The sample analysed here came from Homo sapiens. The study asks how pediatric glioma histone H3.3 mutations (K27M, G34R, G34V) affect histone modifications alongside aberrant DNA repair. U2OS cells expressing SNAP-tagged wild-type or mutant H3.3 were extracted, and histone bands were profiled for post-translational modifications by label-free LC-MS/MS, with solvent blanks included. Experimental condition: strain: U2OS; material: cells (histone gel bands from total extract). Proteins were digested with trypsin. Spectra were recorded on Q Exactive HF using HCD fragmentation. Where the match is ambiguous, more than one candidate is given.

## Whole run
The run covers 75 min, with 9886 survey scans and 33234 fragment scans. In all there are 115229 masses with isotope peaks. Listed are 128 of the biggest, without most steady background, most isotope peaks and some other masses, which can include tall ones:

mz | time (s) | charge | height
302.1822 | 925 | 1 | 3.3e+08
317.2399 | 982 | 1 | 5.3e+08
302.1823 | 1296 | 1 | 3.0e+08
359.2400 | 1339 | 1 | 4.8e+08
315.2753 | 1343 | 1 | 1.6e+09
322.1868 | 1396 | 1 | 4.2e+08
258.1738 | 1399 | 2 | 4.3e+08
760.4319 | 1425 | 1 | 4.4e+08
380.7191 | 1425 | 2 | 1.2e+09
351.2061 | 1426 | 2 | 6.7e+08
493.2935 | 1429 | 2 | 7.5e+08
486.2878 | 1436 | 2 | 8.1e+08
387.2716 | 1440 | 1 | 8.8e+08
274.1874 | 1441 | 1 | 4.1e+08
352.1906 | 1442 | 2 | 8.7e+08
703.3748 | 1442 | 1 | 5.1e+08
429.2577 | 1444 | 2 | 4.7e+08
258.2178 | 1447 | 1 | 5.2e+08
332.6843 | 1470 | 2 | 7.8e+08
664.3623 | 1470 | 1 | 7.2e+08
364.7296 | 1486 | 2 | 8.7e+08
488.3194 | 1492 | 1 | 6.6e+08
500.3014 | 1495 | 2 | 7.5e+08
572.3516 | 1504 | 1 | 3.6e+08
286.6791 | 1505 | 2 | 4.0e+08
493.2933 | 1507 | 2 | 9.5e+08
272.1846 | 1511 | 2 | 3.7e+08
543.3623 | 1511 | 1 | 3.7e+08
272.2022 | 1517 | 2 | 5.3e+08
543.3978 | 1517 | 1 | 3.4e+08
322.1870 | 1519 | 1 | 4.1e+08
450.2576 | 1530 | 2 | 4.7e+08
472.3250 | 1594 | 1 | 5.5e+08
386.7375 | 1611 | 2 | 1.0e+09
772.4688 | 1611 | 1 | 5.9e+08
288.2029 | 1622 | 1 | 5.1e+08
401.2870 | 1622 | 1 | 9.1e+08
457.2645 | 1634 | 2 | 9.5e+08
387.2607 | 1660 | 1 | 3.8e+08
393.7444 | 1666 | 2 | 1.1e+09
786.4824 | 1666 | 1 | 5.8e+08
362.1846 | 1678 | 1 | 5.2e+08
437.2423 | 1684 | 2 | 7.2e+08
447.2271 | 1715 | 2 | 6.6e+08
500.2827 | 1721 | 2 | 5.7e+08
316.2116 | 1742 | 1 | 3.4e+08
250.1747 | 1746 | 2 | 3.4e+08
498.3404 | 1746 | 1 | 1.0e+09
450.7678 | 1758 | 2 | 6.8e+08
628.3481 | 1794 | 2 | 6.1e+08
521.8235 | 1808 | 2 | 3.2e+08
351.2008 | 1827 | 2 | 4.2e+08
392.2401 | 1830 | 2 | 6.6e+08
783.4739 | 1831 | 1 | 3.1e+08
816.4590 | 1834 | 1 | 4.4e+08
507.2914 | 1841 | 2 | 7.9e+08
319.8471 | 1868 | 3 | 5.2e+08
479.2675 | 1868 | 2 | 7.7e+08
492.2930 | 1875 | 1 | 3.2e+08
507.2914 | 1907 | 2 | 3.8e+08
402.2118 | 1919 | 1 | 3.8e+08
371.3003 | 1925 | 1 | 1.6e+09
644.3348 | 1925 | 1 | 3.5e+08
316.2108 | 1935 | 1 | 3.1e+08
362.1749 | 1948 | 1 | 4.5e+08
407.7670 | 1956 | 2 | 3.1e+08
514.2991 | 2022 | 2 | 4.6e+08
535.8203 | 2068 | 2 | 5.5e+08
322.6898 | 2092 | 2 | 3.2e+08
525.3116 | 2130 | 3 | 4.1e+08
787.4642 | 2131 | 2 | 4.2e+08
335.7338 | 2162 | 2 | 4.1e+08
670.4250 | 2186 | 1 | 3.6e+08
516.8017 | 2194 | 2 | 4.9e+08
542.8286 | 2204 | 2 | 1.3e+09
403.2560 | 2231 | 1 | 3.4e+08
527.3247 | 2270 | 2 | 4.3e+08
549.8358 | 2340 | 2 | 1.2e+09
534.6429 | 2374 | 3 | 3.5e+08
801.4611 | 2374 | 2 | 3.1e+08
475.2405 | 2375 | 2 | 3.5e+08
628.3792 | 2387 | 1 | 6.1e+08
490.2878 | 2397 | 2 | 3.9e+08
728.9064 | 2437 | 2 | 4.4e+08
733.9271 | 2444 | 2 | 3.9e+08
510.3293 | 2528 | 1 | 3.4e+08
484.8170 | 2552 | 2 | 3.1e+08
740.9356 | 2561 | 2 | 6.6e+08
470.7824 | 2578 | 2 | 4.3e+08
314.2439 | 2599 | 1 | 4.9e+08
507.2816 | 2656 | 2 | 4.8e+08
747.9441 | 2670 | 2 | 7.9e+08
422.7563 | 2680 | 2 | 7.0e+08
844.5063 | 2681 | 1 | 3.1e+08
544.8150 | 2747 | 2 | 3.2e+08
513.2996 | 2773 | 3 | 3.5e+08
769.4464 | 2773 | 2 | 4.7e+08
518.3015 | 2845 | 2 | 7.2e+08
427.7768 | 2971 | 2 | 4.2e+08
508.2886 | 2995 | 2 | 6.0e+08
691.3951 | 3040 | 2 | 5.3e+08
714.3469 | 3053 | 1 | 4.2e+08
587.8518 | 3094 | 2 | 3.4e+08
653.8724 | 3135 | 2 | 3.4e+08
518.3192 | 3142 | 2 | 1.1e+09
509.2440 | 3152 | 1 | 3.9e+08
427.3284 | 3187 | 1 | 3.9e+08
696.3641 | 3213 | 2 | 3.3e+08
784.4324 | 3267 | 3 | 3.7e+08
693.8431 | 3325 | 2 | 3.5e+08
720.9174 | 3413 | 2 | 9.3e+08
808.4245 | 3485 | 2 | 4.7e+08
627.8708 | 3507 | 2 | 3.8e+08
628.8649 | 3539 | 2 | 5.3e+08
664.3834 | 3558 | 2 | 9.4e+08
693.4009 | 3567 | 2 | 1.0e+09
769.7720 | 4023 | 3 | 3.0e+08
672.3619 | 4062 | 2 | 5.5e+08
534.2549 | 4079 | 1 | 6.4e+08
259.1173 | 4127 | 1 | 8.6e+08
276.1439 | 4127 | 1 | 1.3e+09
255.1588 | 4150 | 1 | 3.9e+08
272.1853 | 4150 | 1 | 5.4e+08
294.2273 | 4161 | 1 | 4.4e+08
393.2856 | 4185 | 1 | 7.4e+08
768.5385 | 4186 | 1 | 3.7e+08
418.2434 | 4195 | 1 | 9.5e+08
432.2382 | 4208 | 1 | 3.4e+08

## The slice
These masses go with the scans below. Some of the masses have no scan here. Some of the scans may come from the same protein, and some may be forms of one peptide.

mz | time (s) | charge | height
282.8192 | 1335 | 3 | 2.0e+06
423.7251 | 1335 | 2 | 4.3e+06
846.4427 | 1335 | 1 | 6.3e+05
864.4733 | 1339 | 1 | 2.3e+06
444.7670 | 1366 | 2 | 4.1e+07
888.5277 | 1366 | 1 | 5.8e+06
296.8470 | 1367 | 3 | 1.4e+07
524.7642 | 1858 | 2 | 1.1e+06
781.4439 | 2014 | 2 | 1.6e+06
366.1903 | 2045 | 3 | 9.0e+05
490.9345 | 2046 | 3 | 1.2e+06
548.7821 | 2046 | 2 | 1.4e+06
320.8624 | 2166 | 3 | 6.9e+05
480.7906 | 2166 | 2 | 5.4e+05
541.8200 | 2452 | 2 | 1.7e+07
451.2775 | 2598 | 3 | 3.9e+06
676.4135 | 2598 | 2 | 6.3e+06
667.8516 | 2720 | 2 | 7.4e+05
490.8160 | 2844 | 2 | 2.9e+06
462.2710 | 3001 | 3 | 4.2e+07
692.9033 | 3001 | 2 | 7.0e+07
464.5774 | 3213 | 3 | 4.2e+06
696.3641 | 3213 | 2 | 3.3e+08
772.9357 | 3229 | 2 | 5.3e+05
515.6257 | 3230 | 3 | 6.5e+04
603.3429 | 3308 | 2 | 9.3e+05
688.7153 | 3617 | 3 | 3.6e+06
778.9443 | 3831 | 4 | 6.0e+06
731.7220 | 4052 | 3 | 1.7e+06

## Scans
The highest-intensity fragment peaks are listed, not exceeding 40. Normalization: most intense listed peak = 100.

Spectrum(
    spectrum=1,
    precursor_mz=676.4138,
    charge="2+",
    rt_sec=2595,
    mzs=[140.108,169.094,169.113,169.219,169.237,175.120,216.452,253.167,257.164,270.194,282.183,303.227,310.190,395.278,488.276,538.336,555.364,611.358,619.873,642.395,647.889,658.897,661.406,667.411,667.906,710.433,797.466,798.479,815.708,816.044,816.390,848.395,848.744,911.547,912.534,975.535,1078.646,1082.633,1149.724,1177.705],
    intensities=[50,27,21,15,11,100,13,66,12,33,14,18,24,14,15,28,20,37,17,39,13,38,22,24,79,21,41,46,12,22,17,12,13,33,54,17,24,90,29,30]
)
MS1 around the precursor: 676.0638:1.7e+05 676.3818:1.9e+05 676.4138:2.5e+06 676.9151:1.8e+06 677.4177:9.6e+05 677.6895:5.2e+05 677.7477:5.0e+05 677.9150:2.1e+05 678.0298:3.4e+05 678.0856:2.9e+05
Matched peaks:
- 175.120: y1
- 253.167: b2-NH3
- 257.164: y2-NH3
- 270.194: b2
- 282.183: PK[Propionyl] internal
- 310.190: b3-NH3
- 538.336: y4-NH3
- 555.364: y4
- 611.358: b6
- 619.873: y11^2
- 642.395: y5
- 667.411: parent-H2O^2
- 667.906: parent-NH3^2
- 710.433: b7
- 797.466: b8
- 798.479: y7
- 912.534: y8
- 1078.646: b10
- 1082.633: y10
- 1177.705: b11
Candidate: IRGINGVSPK[Propionyl]VR (prob. 0.90)

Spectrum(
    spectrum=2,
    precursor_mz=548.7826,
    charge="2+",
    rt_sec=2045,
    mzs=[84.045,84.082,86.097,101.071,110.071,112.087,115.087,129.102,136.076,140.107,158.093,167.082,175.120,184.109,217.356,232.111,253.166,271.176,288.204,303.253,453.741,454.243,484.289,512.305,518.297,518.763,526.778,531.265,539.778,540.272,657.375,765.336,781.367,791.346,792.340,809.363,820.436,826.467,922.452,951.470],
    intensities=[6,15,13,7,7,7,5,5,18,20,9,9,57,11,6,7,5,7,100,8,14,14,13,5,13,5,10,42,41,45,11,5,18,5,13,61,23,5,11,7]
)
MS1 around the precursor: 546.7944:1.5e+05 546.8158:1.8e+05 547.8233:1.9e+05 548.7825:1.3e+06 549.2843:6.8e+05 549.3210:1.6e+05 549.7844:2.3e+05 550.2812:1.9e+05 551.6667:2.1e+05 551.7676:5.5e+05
Matched peaks:
- 84.045: imm(E-H2O)
- 86.097: imm(L/I)
- 101.071: a1
- 112.087: imm(R-NH3)
- 136.076: imm(Y)
- 158.093: y1-NH3
- 175.120: y1
- 232.111: a2
- 271.176: y2-NH3
- 288.204: y2
- 518.297: y4
- 539.778: parent-H2O^2
- 540.272: parent-NH3^2
- 657.375: y5-NH3
- 781.367: a6
- 791.346: b6-H2O
- 792.340: b6-NH3
- 809.363: b6
- 820.436: y6-NH3
- 922.452: b7
- 951.470: y7-NH3
Candidate: QMYRTEIR (prob. 0.90)

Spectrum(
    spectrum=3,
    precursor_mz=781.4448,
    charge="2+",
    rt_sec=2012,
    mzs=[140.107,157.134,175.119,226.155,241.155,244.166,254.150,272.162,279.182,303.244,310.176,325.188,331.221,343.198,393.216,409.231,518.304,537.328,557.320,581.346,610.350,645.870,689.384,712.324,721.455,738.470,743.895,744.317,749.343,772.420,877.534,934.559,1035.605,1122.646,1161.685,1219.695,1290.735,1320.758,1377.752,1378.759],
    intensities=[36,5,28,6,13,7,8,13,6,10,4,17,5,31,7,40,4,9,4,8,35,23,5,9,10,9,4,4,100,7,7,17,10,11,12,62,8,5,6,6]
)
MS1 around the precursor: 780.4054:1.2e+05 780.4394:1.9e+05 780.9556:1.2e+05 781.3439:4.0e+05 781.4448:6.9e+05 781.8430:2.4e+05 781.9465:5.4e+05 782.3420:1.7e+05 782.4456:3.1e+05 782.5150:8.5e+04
Matched peaks:
- 157.134: a1
- 175.119: y1
- 226.155: KP internal
- 244.166: a2
- 254.150: b2-H2O
- 272.162: b2
- 325.188: b3-H2O
- 343.198: b3
- 409.231: y3
- 518.304: y9^2
- 537.328: y4
- 610.350: y11^2
- 645.870: y12^2
- 689.384: y13^2
- 721.455: y5
- 877.534: y7
- 934.559: y8
- 1035.605: y9
- 1122.646: y10
- 1219.695: y11
- 1290.735: y12
- 1377.752: y13
- 1378.759: y13 13C
Candidate: K[Propionyl]SAPSTGGVK[Propionyl]KPHR (prob. 0.65); else [Propionyl]-KSAPSTGGVK[Propionyl]KPHR (prob. 0.20)

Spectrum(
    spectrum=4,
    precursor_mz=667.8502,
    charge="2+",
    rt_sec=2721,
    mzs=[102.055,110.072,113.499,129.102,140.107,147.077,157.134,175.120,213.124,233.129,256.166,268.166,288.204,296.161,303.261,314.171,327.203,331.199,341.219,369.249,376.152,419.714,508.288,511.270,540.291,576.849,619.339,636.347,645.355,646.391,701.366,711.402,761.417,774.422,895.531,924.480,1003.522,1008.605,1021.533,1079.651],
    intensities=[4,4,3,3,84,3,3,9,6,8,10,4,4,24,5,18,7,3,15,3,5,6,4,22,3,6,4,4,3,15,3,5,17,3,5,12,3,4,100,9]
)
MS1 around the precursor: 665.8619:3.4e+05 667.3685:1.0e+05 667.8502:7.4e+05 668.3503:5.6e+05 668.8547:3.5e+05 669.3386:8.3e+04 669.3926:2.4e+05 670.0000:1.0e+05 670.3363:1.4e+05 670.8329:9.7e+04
Matched peaks:
- 102.055: a1
- 175.120: y1
- 288.204: y2
- 296.161: b2-H2O
- 314.171: b2
- 376.152: PYD internal
- 511.270: y8^2
- 646.391: y5
- 761.417: y6
- 924.480: y7
- 1003.522: y8-H2O
- 1021.533: y8
Candidate: EK[Propionyl]PYDSK[Propionyl]SLR (prob. 0.90)

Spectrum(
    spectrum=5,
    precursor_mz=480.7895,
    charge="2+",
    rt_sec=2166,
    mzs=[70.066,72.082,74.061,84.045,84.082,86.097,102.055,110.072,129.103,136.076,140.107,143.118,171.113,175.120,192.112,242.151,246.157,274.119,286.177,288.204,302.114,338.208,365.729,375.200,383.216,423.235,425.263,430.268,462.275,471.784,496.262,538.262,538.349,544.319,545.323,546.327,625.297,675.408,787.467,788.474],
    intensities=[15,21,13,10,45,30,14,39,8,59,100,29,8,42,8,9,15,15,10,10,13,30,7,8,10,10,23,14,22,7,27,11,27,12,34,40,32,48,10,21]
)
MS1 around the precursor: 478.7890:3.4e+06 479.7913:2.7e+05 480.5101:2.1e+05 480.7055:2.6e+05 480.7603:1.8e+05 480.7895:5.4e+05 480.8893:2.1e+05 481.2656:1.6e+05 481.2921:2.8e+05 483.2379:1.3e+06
Matched peaks:
- 74.061: a1
- 86.097: imm(L/I)
- 110.072: imm(H)
- 175.120: y1
- 286.177: b2
- 288.204: y2
- 338.208: y5^2
- 423.235: b3
- 425.263: y3
- 430.268: y6^2
- 471.784: parent-H2O^2
- 538.349: y4
- 675.408: y5
Candidate: TK[Propionyl]HLHLR (prob. 0.90)

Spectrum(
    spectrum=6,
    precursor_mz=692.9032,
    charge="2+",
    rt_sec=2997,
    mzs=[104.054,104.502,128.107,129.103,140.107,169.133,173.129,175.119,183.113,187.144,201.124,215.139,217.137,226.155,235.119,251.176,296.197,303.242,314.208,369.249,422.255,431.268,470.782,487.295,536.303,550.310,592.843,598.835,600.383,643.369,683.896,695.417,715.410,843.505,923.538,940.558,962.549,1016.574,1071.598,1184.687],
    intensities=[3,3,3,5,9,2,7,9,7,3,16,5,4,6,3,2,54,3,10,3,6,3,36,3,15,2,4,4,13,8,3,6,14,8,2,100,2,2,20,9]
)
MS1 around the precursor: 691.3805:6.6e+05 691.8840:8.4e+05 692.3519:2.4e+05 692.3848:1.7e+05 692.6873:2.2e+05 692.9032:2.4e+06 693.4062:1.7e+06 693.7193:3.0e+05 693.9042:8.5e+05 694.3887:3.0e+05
Matched peaks:
- 104.054: imm(M)
- 173.129: a2
- 175.119: y1
- 183.113: b2-H2O
- 187.144: TI-CO internal
- 201.124: b2
- 215.139: TI internal
- 226.155: PK internal
- 296.197: b3-H2O
- 314.208: b3
- 422.255: y7^2
- 470.782: y8^2
- 487.295: y4
- 536.303: y9^2
- 592.843: y10^2
- 600.383: y5
- 643.369: y11^2
- 683.896: parent-H2O^2
- 715.410: y6
- 843.505: y7
- 923.538: y8-NH3
- 940.558: y8
- 1071.598: y9
- 1184.687: y10
Candidate: VTIMPKDIQLAR (prob. 0.99)

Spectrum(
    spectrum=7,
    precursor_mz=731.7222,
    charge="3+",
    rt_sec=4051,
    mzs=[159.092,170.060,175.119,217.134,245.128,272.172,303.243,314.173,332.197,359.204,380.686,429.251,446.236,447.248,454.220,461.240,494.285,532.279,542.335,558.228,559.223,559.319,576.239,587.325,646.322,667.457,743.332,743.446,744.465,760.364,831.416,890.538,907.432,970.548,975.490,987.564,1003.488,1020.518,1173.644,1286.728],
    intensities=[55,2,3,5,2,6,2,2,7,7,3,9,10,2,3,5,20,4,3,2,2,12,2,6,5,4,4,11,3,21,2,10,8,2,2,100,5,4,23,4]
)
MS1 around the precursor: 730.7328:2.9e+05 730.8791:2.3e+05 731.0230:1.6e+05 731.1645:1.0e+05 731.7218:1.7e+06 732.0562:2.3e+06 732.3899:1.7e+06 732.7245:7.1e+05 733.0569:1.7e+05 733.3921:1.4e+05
Matched peaks:
- 159.092: imm(W)
- 175.119: y1
- 217.134: PF-CO internal
- 245.128: PF internal
- 272.172: y2
- 314.173: K[Propionyl]E internal
- 332.197: b2
- 359.204: y3
- 380.686: b6^2
- 429.251: PFK[Propionyl] internal
- 446.236: y4
- 454.220: b7^2
- 461.240: b3
- 494.285: y8^2
- 532.279: b4
- 542.335: PFK[Propionyl]L internal
- 559.319: y5
- 587.325: y9^2
- 646.322: b5
- 743.332: b6-NH3
- 743.446: y6
- 760.364: b6
- 907.432: b7
- 987.564: y8
- 1003.488: b8-NH3
- 1020.518: b8
- 1173.644: y9
- 1286.728: y10
Candidate: FK[Propionyl]EANNFLWPFK[Propionyl]LSSPR (prob. 0.85)

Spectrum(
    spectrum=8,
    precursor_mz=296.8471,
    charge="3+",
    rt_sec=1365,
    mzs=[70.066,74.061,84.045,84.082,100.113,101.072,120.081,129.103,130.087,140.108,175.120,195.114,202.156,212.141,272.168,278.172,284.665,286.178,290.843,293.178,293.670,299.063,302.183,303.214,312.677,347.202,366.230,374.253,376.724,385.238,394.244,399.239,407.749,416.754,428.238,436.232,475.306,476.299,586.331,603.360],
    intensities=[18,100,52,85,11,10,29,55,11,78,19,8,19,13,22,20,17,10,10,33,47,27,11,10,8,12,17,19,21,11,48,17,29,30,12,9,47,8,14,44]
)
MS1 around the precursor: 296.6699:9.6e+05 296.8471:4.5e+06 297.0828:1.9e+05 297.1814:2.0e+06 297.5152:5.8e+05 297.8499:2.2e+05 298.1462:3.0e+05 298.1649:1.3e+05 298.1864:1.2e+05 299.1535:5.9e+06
Matched peaks:
- 74.061: y1^2
- 84.045: imm(Q-NH3)
- 84.082: imm(K-NH3)
- 101.072: imm(Q)
- 129.103: y1-H2O
- 130.087: y1-NH3
- 286.178: b2
- 290.843: parent-H2O^3
- 293.178: y5-H2O^2
- 293.670: y5-NH3^2
- 302.183: y5^2
- 303.214: y2
- 374.253: y3
- 385.238: y6-H2O^2
- 394.244: y6^2
- 475.306: y4
- 586.331: y5-NH3
- 603.360: y5
Candidate: TK[Propionyl]QTARK (prob. 0.90)

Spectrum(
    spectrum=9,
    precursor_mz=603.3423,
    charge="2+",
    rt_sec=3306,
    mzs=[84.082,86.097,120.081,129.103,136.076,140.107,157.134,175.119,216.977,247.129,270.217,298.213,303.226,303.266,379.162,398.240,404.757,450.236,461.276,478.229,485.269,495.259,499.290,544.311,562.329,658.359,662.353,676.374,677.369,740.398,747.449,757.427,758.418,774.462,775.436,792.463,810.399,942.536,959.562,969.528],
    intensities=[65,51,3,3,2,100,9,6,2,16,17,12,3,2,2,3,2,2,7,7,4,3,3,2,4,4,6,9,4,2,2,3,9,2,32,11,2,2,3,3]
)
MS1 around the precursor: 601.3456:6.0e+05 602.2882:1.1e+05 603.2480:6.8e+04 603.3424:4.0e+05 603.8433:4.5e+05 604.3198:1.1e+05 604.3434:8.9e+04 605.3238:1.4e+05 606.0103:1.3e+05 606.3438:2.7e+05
Matched peaks:
- 86.097: imm(L/I)
- 136.076: imm(Y)
- 157.134: a1
- 247.129: y2
- 270.217: a2
- 298.213: b2
- 379.162: YTN internal
- 398.240: NVK[Propionyl] internal
- 461.276: b3
- 478.229: YTNV internal
- 499.290: TNVK[Propionyl] internal
- 544.311: b4-H2O
- 562.329: b4
- 658.359: b5-H2O
- 676.374: b5
- 757.427: b6-H2O
- 758.418: b6-NH3
- 775.436: b6
- 942.536: b7-NH3
- 959.562: b7
Candidate: K[Propionyl]IYTNVK[Propionyl]ID (prob. 0.65); else [Propionyl]-KIYTNVK[Propionyl]ID (prob. 0.20)

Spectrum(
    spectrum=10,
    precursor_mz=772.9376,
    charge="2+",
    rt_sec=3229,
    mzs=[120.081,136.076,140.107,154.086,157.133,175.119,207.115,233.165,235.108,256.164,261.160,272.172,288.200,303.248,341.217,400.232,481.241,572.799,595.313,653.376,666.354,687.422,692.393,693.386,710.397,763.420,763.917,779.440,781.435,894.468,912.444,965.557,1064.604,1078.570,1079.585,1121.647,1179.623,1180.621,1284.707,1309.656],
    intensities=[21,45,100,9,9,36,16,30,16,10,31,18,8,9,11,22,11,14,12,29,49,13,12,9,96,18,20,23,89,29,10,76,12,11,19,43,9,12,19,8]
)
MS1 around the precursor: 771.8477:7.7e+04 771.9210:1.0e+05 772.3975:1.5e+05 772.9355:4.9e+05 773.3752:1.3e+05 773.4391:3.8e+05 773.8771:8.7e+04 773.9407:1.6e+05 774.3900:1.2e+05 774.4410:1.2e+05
Matched peaks:
- 120.081: imm(F)
- 136.076: imm(Y)
- 175.119: y1
- 233.165: a2
- 261.160: b2
- 272.172: y2
- 341.217: GVK[Propionyl] internal
- 400.232: y4
- 481.241: b4
- 653.376: y7
- 710.397: y8
- 781.435: y9
- 965.557: y10
- 1121.647: y12
- 1284.707: y13
Candidate: LFYGVK[Propionyl]AGPGVGAPR (prob. 0.90)

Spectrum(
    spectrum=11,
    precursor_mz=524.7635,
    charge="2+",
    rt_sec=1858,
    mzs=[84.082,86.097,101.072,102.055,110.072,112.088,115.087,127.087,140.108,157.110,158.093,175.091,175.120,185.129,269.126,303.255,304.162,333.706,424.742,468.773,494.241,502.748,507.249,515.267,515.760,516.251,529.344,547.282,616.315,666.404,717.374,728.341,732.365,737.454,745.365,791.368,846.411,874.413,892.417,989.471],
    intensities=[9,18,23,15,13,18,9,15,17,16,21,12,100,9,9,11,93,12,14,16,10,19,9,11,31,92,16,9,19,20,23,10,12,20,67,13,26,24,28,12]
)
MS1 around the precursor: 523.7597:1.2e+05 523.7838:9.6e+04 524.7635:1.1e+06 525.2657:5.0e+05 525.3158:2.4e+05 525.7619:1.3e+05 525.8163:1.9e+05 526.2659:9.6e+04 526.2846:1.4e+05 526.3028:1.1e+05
Matched peaks:
- 102.055: imm(E)
- 112.088: imm(R-NH3)
- 157.110: y1-H2O
- 158.093: y1-NH3
- 175.120: y1
- 304.162: y2
- 515.760: parent-H2O^2
- 516.251: parent-NH3^2
- 616.315: b5
- 717.374: a6
- 728.341: b6-NH3
- 745.365: b6
- 791.368: y6
- 846.411: a7
- 874.413: b7
- 892.417: y7
Candidate: RTTWAEER (prob. 0.99)

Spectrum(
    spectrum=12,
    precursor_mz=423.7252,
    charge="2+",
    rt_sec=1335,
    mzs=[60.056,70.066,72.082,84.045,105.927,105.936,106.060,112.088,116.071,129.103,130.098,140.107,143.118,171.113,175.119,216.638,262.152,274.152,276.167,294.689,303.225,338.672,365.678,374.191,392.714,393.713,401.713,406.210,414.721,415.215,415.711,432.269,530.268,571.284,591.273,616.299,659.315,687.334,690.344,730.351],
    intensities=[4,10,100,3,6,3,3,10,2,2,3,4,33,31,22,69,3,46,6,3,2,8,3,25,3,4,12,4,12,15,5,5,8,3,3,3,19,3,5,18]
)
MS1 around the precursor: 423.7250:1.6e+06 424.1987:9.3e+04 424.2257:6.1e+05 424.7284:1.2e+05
Matched peaks:
- 72.082: imm(V)
- 84.045: imm(E-H2O)
- 112.088: imm(R-NH3)
- 143.118: a2
- 171.113: b2
- 175.119: y1
- 274.152: y4^2
- 276.167: y2
- 338.672: y5^2
- 365.678: y6-NH3^2
- 374.191: y6^2
- 414.721: parent-H2O^2
- 415.215: parent-NH3^2
- 432.269: y3
- 530.268: y4-NH3
- 571.284: b5
- 659.315: y5-NH3
- 730.351: y6-NH3
Candidate: VAEDRTR (prob. 0.99)

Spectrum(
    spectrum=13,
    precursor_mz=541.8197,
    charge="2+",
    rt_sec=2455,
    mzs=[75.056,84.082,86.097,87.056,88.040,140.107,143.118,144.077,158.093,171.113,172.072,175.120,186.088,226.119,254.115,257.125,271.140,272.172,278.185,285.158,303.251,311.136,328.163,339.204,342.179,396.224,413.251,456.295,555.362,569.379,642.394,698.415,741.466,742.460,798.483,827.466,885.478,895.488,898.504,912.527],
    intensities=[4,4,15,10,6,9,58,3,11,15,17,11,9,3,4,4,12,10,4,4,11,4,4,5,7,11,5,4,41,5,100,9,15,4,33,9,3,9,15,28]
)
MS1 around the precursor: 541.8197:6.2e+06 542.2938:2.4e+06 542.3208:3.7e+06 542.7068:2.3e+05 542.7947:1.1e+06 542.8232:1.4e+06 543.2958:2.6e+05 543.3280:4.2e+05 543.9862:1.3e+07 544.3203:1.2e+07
Against scan 1, this peptide measures about 269.19 Da lighter. The peaks in common include that scan's y1, y4, y5, y7 and y8. Moved by the same mass: that scan's b6 to 342.179 (b4 here).
Matched peaks:
- 86.097: imm(L/I)
- 87.056: imm(N)
- 143.118: a2
- 144.077: NG-CO internal
- 158.093: y1-NH3
- 171.113: b2
- 172.072: NG internal
- 175.120: y1
- 271.140: NGV internal
- 285.158: b3
- 342.179: b4
- 396.224: b8-H2O^2
- 555.362: y4
- 642.394: y5
- 741.466: y6
- 798.483: y7
- 912.527: y8
Candidate: GINGVSPK[Propionyl]VR (prob. 0.90)

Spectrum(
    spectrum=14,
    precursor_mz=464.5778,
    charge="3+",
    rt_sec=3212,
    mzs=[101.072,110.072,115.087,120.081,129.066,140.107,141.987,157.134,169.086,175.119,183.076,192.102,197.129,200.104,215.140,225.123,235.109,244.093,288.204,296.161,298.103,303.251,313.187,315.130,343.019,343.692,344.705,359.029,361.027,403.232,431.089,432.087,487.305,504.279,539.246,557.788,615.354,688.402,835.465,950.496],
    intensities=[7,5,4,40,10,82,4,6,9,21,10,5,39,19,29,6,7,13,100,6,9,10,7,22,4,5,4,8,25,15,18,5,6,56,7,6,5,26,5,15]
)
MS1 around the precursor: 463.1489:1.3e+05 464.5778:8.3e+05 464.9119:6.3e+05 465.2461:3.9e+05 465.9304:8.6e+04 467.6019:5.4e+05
Matched peaks:
- 101.072: imm(Q)
- 120.081: imm(F)
- 175.119: y1
- 200.104: AQ internal
- 215.140: a2
- 225.123: b2-H2O
- 244.093: QD internal
- 288.204: y2
- 296.161: b3-H2O
- 313.187: IAQ internal
- 315.130: AQD internal
- 344.705: y5^2
- 403.232: y3
- 504.279: y4
- 539.246: b5-H2O
- 688.402: y5
- 835.465: y6
- 950.496: y7
Candidate: EIAQDFK[Propionyl]TDLR (prob. 0.90)

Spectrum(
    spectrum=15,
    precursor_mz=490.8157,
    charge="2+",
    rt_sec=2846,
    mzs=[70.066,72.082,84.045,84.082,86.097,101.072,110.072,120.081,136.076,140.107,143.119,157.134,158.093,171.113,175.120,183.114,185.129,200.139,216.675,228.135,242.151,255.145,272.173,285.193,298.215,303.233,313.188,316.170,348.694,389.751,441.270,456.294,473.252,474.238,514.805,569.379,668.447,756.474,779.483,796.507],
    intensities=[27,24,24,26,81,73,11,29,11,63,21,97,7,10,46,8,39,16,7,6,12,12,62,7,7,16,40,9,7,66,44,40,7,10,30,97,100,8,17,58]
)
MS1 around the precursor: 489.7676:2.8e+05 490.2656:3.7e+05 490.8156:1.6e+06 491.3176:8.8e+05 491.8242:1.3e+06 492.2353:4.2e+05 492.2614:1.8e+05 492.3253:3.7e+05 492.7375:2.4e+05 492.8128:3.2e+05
Matched peaks:
- 70.066: imm(P)
- 72.082: imm(V)
- 84.045: imm(Q-NH3)
- 86.097: imm(L/I)
- 101.072: imm(Q)
- 157.134: a2
- 158.093: y1-NH3
- 175.120: y1
- 185.129: b2
- 200.139: QV-CO internal
- 228.135: QV internal
- 242.151: LQ internal
- 255.145: y2-NH3
- 272.173: y2
- 285.193: y4^2
- 298.215: LK[Propionyl] internal
- 313.188: b3
- 456.294: y3
- 569.379: y4
- 668.447: y5
- 779.483: y6-NH3
- 796.507: y6
Candidate: ALQVLK[Propionyl]PR (prob. 0.90)

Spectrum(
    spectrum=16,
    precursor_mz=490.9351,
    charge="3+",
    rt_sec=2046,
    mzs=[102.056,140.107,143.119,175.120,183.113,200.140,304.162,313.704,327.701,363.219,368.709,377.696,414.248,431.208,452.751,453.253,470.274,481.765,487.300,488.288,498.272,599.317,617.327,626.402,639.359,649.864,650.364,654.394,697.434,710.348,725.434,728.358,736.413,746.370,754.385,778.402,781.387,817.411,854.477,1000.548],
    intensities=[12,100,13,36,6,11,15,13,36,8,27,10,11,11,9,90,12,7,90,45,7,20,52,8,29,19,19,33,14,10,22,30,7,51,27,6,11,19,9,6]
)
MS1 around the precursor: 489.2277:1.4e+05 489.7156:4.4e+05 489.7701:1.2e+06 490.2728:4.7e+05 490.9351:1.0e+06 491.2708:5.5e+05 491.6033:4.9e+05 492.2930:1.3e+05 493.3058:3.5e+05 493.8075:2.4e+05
Matched peaks:
- 102.056: imm(E)
- 175.120: y1
- 327.701: b5^2
- 363.219: b6^2
- 470.274: y3-H2O
- 488.288: y3
- 599.317: y4-H2O
- 617.327: y4
- 654.394: b5
- 697.434: a6
- 725.434: b6
- 728.358: y5-H2O
- 746.370: y5
- 817.411: y6
- 854.477: b7
Candidate: QK[Propionyl]LIDAEEEK[Propionyl]R (prob. 0.55)

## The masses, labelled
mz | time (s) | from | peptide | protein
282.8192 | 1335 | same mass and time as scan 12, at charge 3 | VAEDRTR | GALNT2
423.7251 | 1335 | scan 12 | VAEDRTR | GALNT2
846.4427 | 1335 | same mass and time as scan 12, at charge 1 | VAEDRTR | GALNT2
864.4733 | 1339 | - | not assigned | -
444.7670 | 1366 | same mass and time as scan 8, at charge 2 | TK[Propionyl]QTARK | H3-3A (or a close relative)
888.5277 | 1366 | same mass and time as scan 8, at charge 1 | TK[Propionyl]QTARK | H3-3A (or a close relative)
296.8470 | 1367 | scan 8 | TK[Propionyl]QTARK | H3-3A (or a close relative)
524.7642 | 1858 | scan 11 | RTTWAEER | LSM14B
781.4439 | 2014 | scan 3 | K[Propionyl]SAPSTGGVK[Propionyl]KPHR (site uncertain) | H3-3A
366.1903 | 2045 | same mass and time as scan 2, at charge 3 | QMYRTEIR | RPL7
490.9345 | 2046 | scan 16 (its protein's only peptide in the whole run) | QK[Propionyl]LIDAEEEK[Propionyl]R (uncertain) | RABGAP1, if the peptide is right (rests on one peptide)
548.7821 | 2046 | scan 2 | QMYRTEIR | RPL7
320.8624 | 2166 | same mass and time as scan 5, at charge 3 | TK[Propionyl]HLHLR | LTA4H
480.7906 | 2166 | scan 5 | TK[Propionyl]HLHLR | LTA4H
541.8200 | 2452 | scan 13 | GINGVSPK[Propionyl]VR | RPL7
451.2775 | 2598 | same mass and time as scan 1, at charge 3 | IRGINGVSPK[Propionyl]VR | RPL7
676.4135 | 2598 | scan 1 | IRGINGVSPK[Propionyl]VR | RPL7
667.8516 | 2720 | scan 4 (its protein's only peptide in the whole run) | EK[Propionyl]PYDSK[Propionyl]SLR | EPCAM (rests on one peptide)
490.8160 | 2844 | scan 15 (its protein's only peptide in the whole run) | ALQVLK[Propionyl]PR | GDE1 (rests on one peptide)
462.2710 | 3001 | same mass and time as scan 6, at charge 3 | VTIMPKDIQLAR | H3-3A (or a close relative)
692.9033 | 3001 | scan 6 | VTIMPKDIQLAR | H3-3A (or a close relative)
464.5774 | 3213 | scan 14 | EIAQDFK[Propionyl]TDLR | H3-3A (or a close relative)
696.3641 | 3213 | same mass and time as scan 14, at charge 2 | EIAQDFK[Propionyl]TDLR | H3-3A (or a close relative)
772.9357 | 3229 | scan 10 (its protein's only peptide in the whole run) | LFYGVK[Propionyl]AGPGVGAPR | PPP1R18 (rests on one peptide)
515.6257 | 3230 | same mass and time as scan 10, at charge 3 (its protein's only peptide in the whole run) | LFYGVK[Propionyl]AGPGVGAPR | PPP1R18 (rests on one peptide)
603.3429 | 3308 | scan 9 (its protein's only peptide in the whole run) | K[Propionyl]IYTNVK[Propionyl]ID (site uncertain) | TM9SF3 (rests on one peptide)
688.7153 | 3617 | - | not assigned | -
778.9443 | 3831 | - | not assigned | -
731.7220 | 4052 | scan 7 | FK[Propionyl]EANNFLWPFK[Propionyl]LSSPR | RPL7

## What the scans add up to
- Scans 1, 2, 7 and 13: 4 peptides of Large ribosomal subunit protein uL30 (RPL7, P18124). These scans cover residues 63-70, 95-106 and 201-217 of its 248 residues.
- Scans 3, 6, 8 and 14: 4 peptides of Histone H3.3 (H3-3A, P84243). These scans cover residues 4-10, 28-41, 74-84 and 118-129 of its 136 residues. 3 of the peptides could also come from a close relative.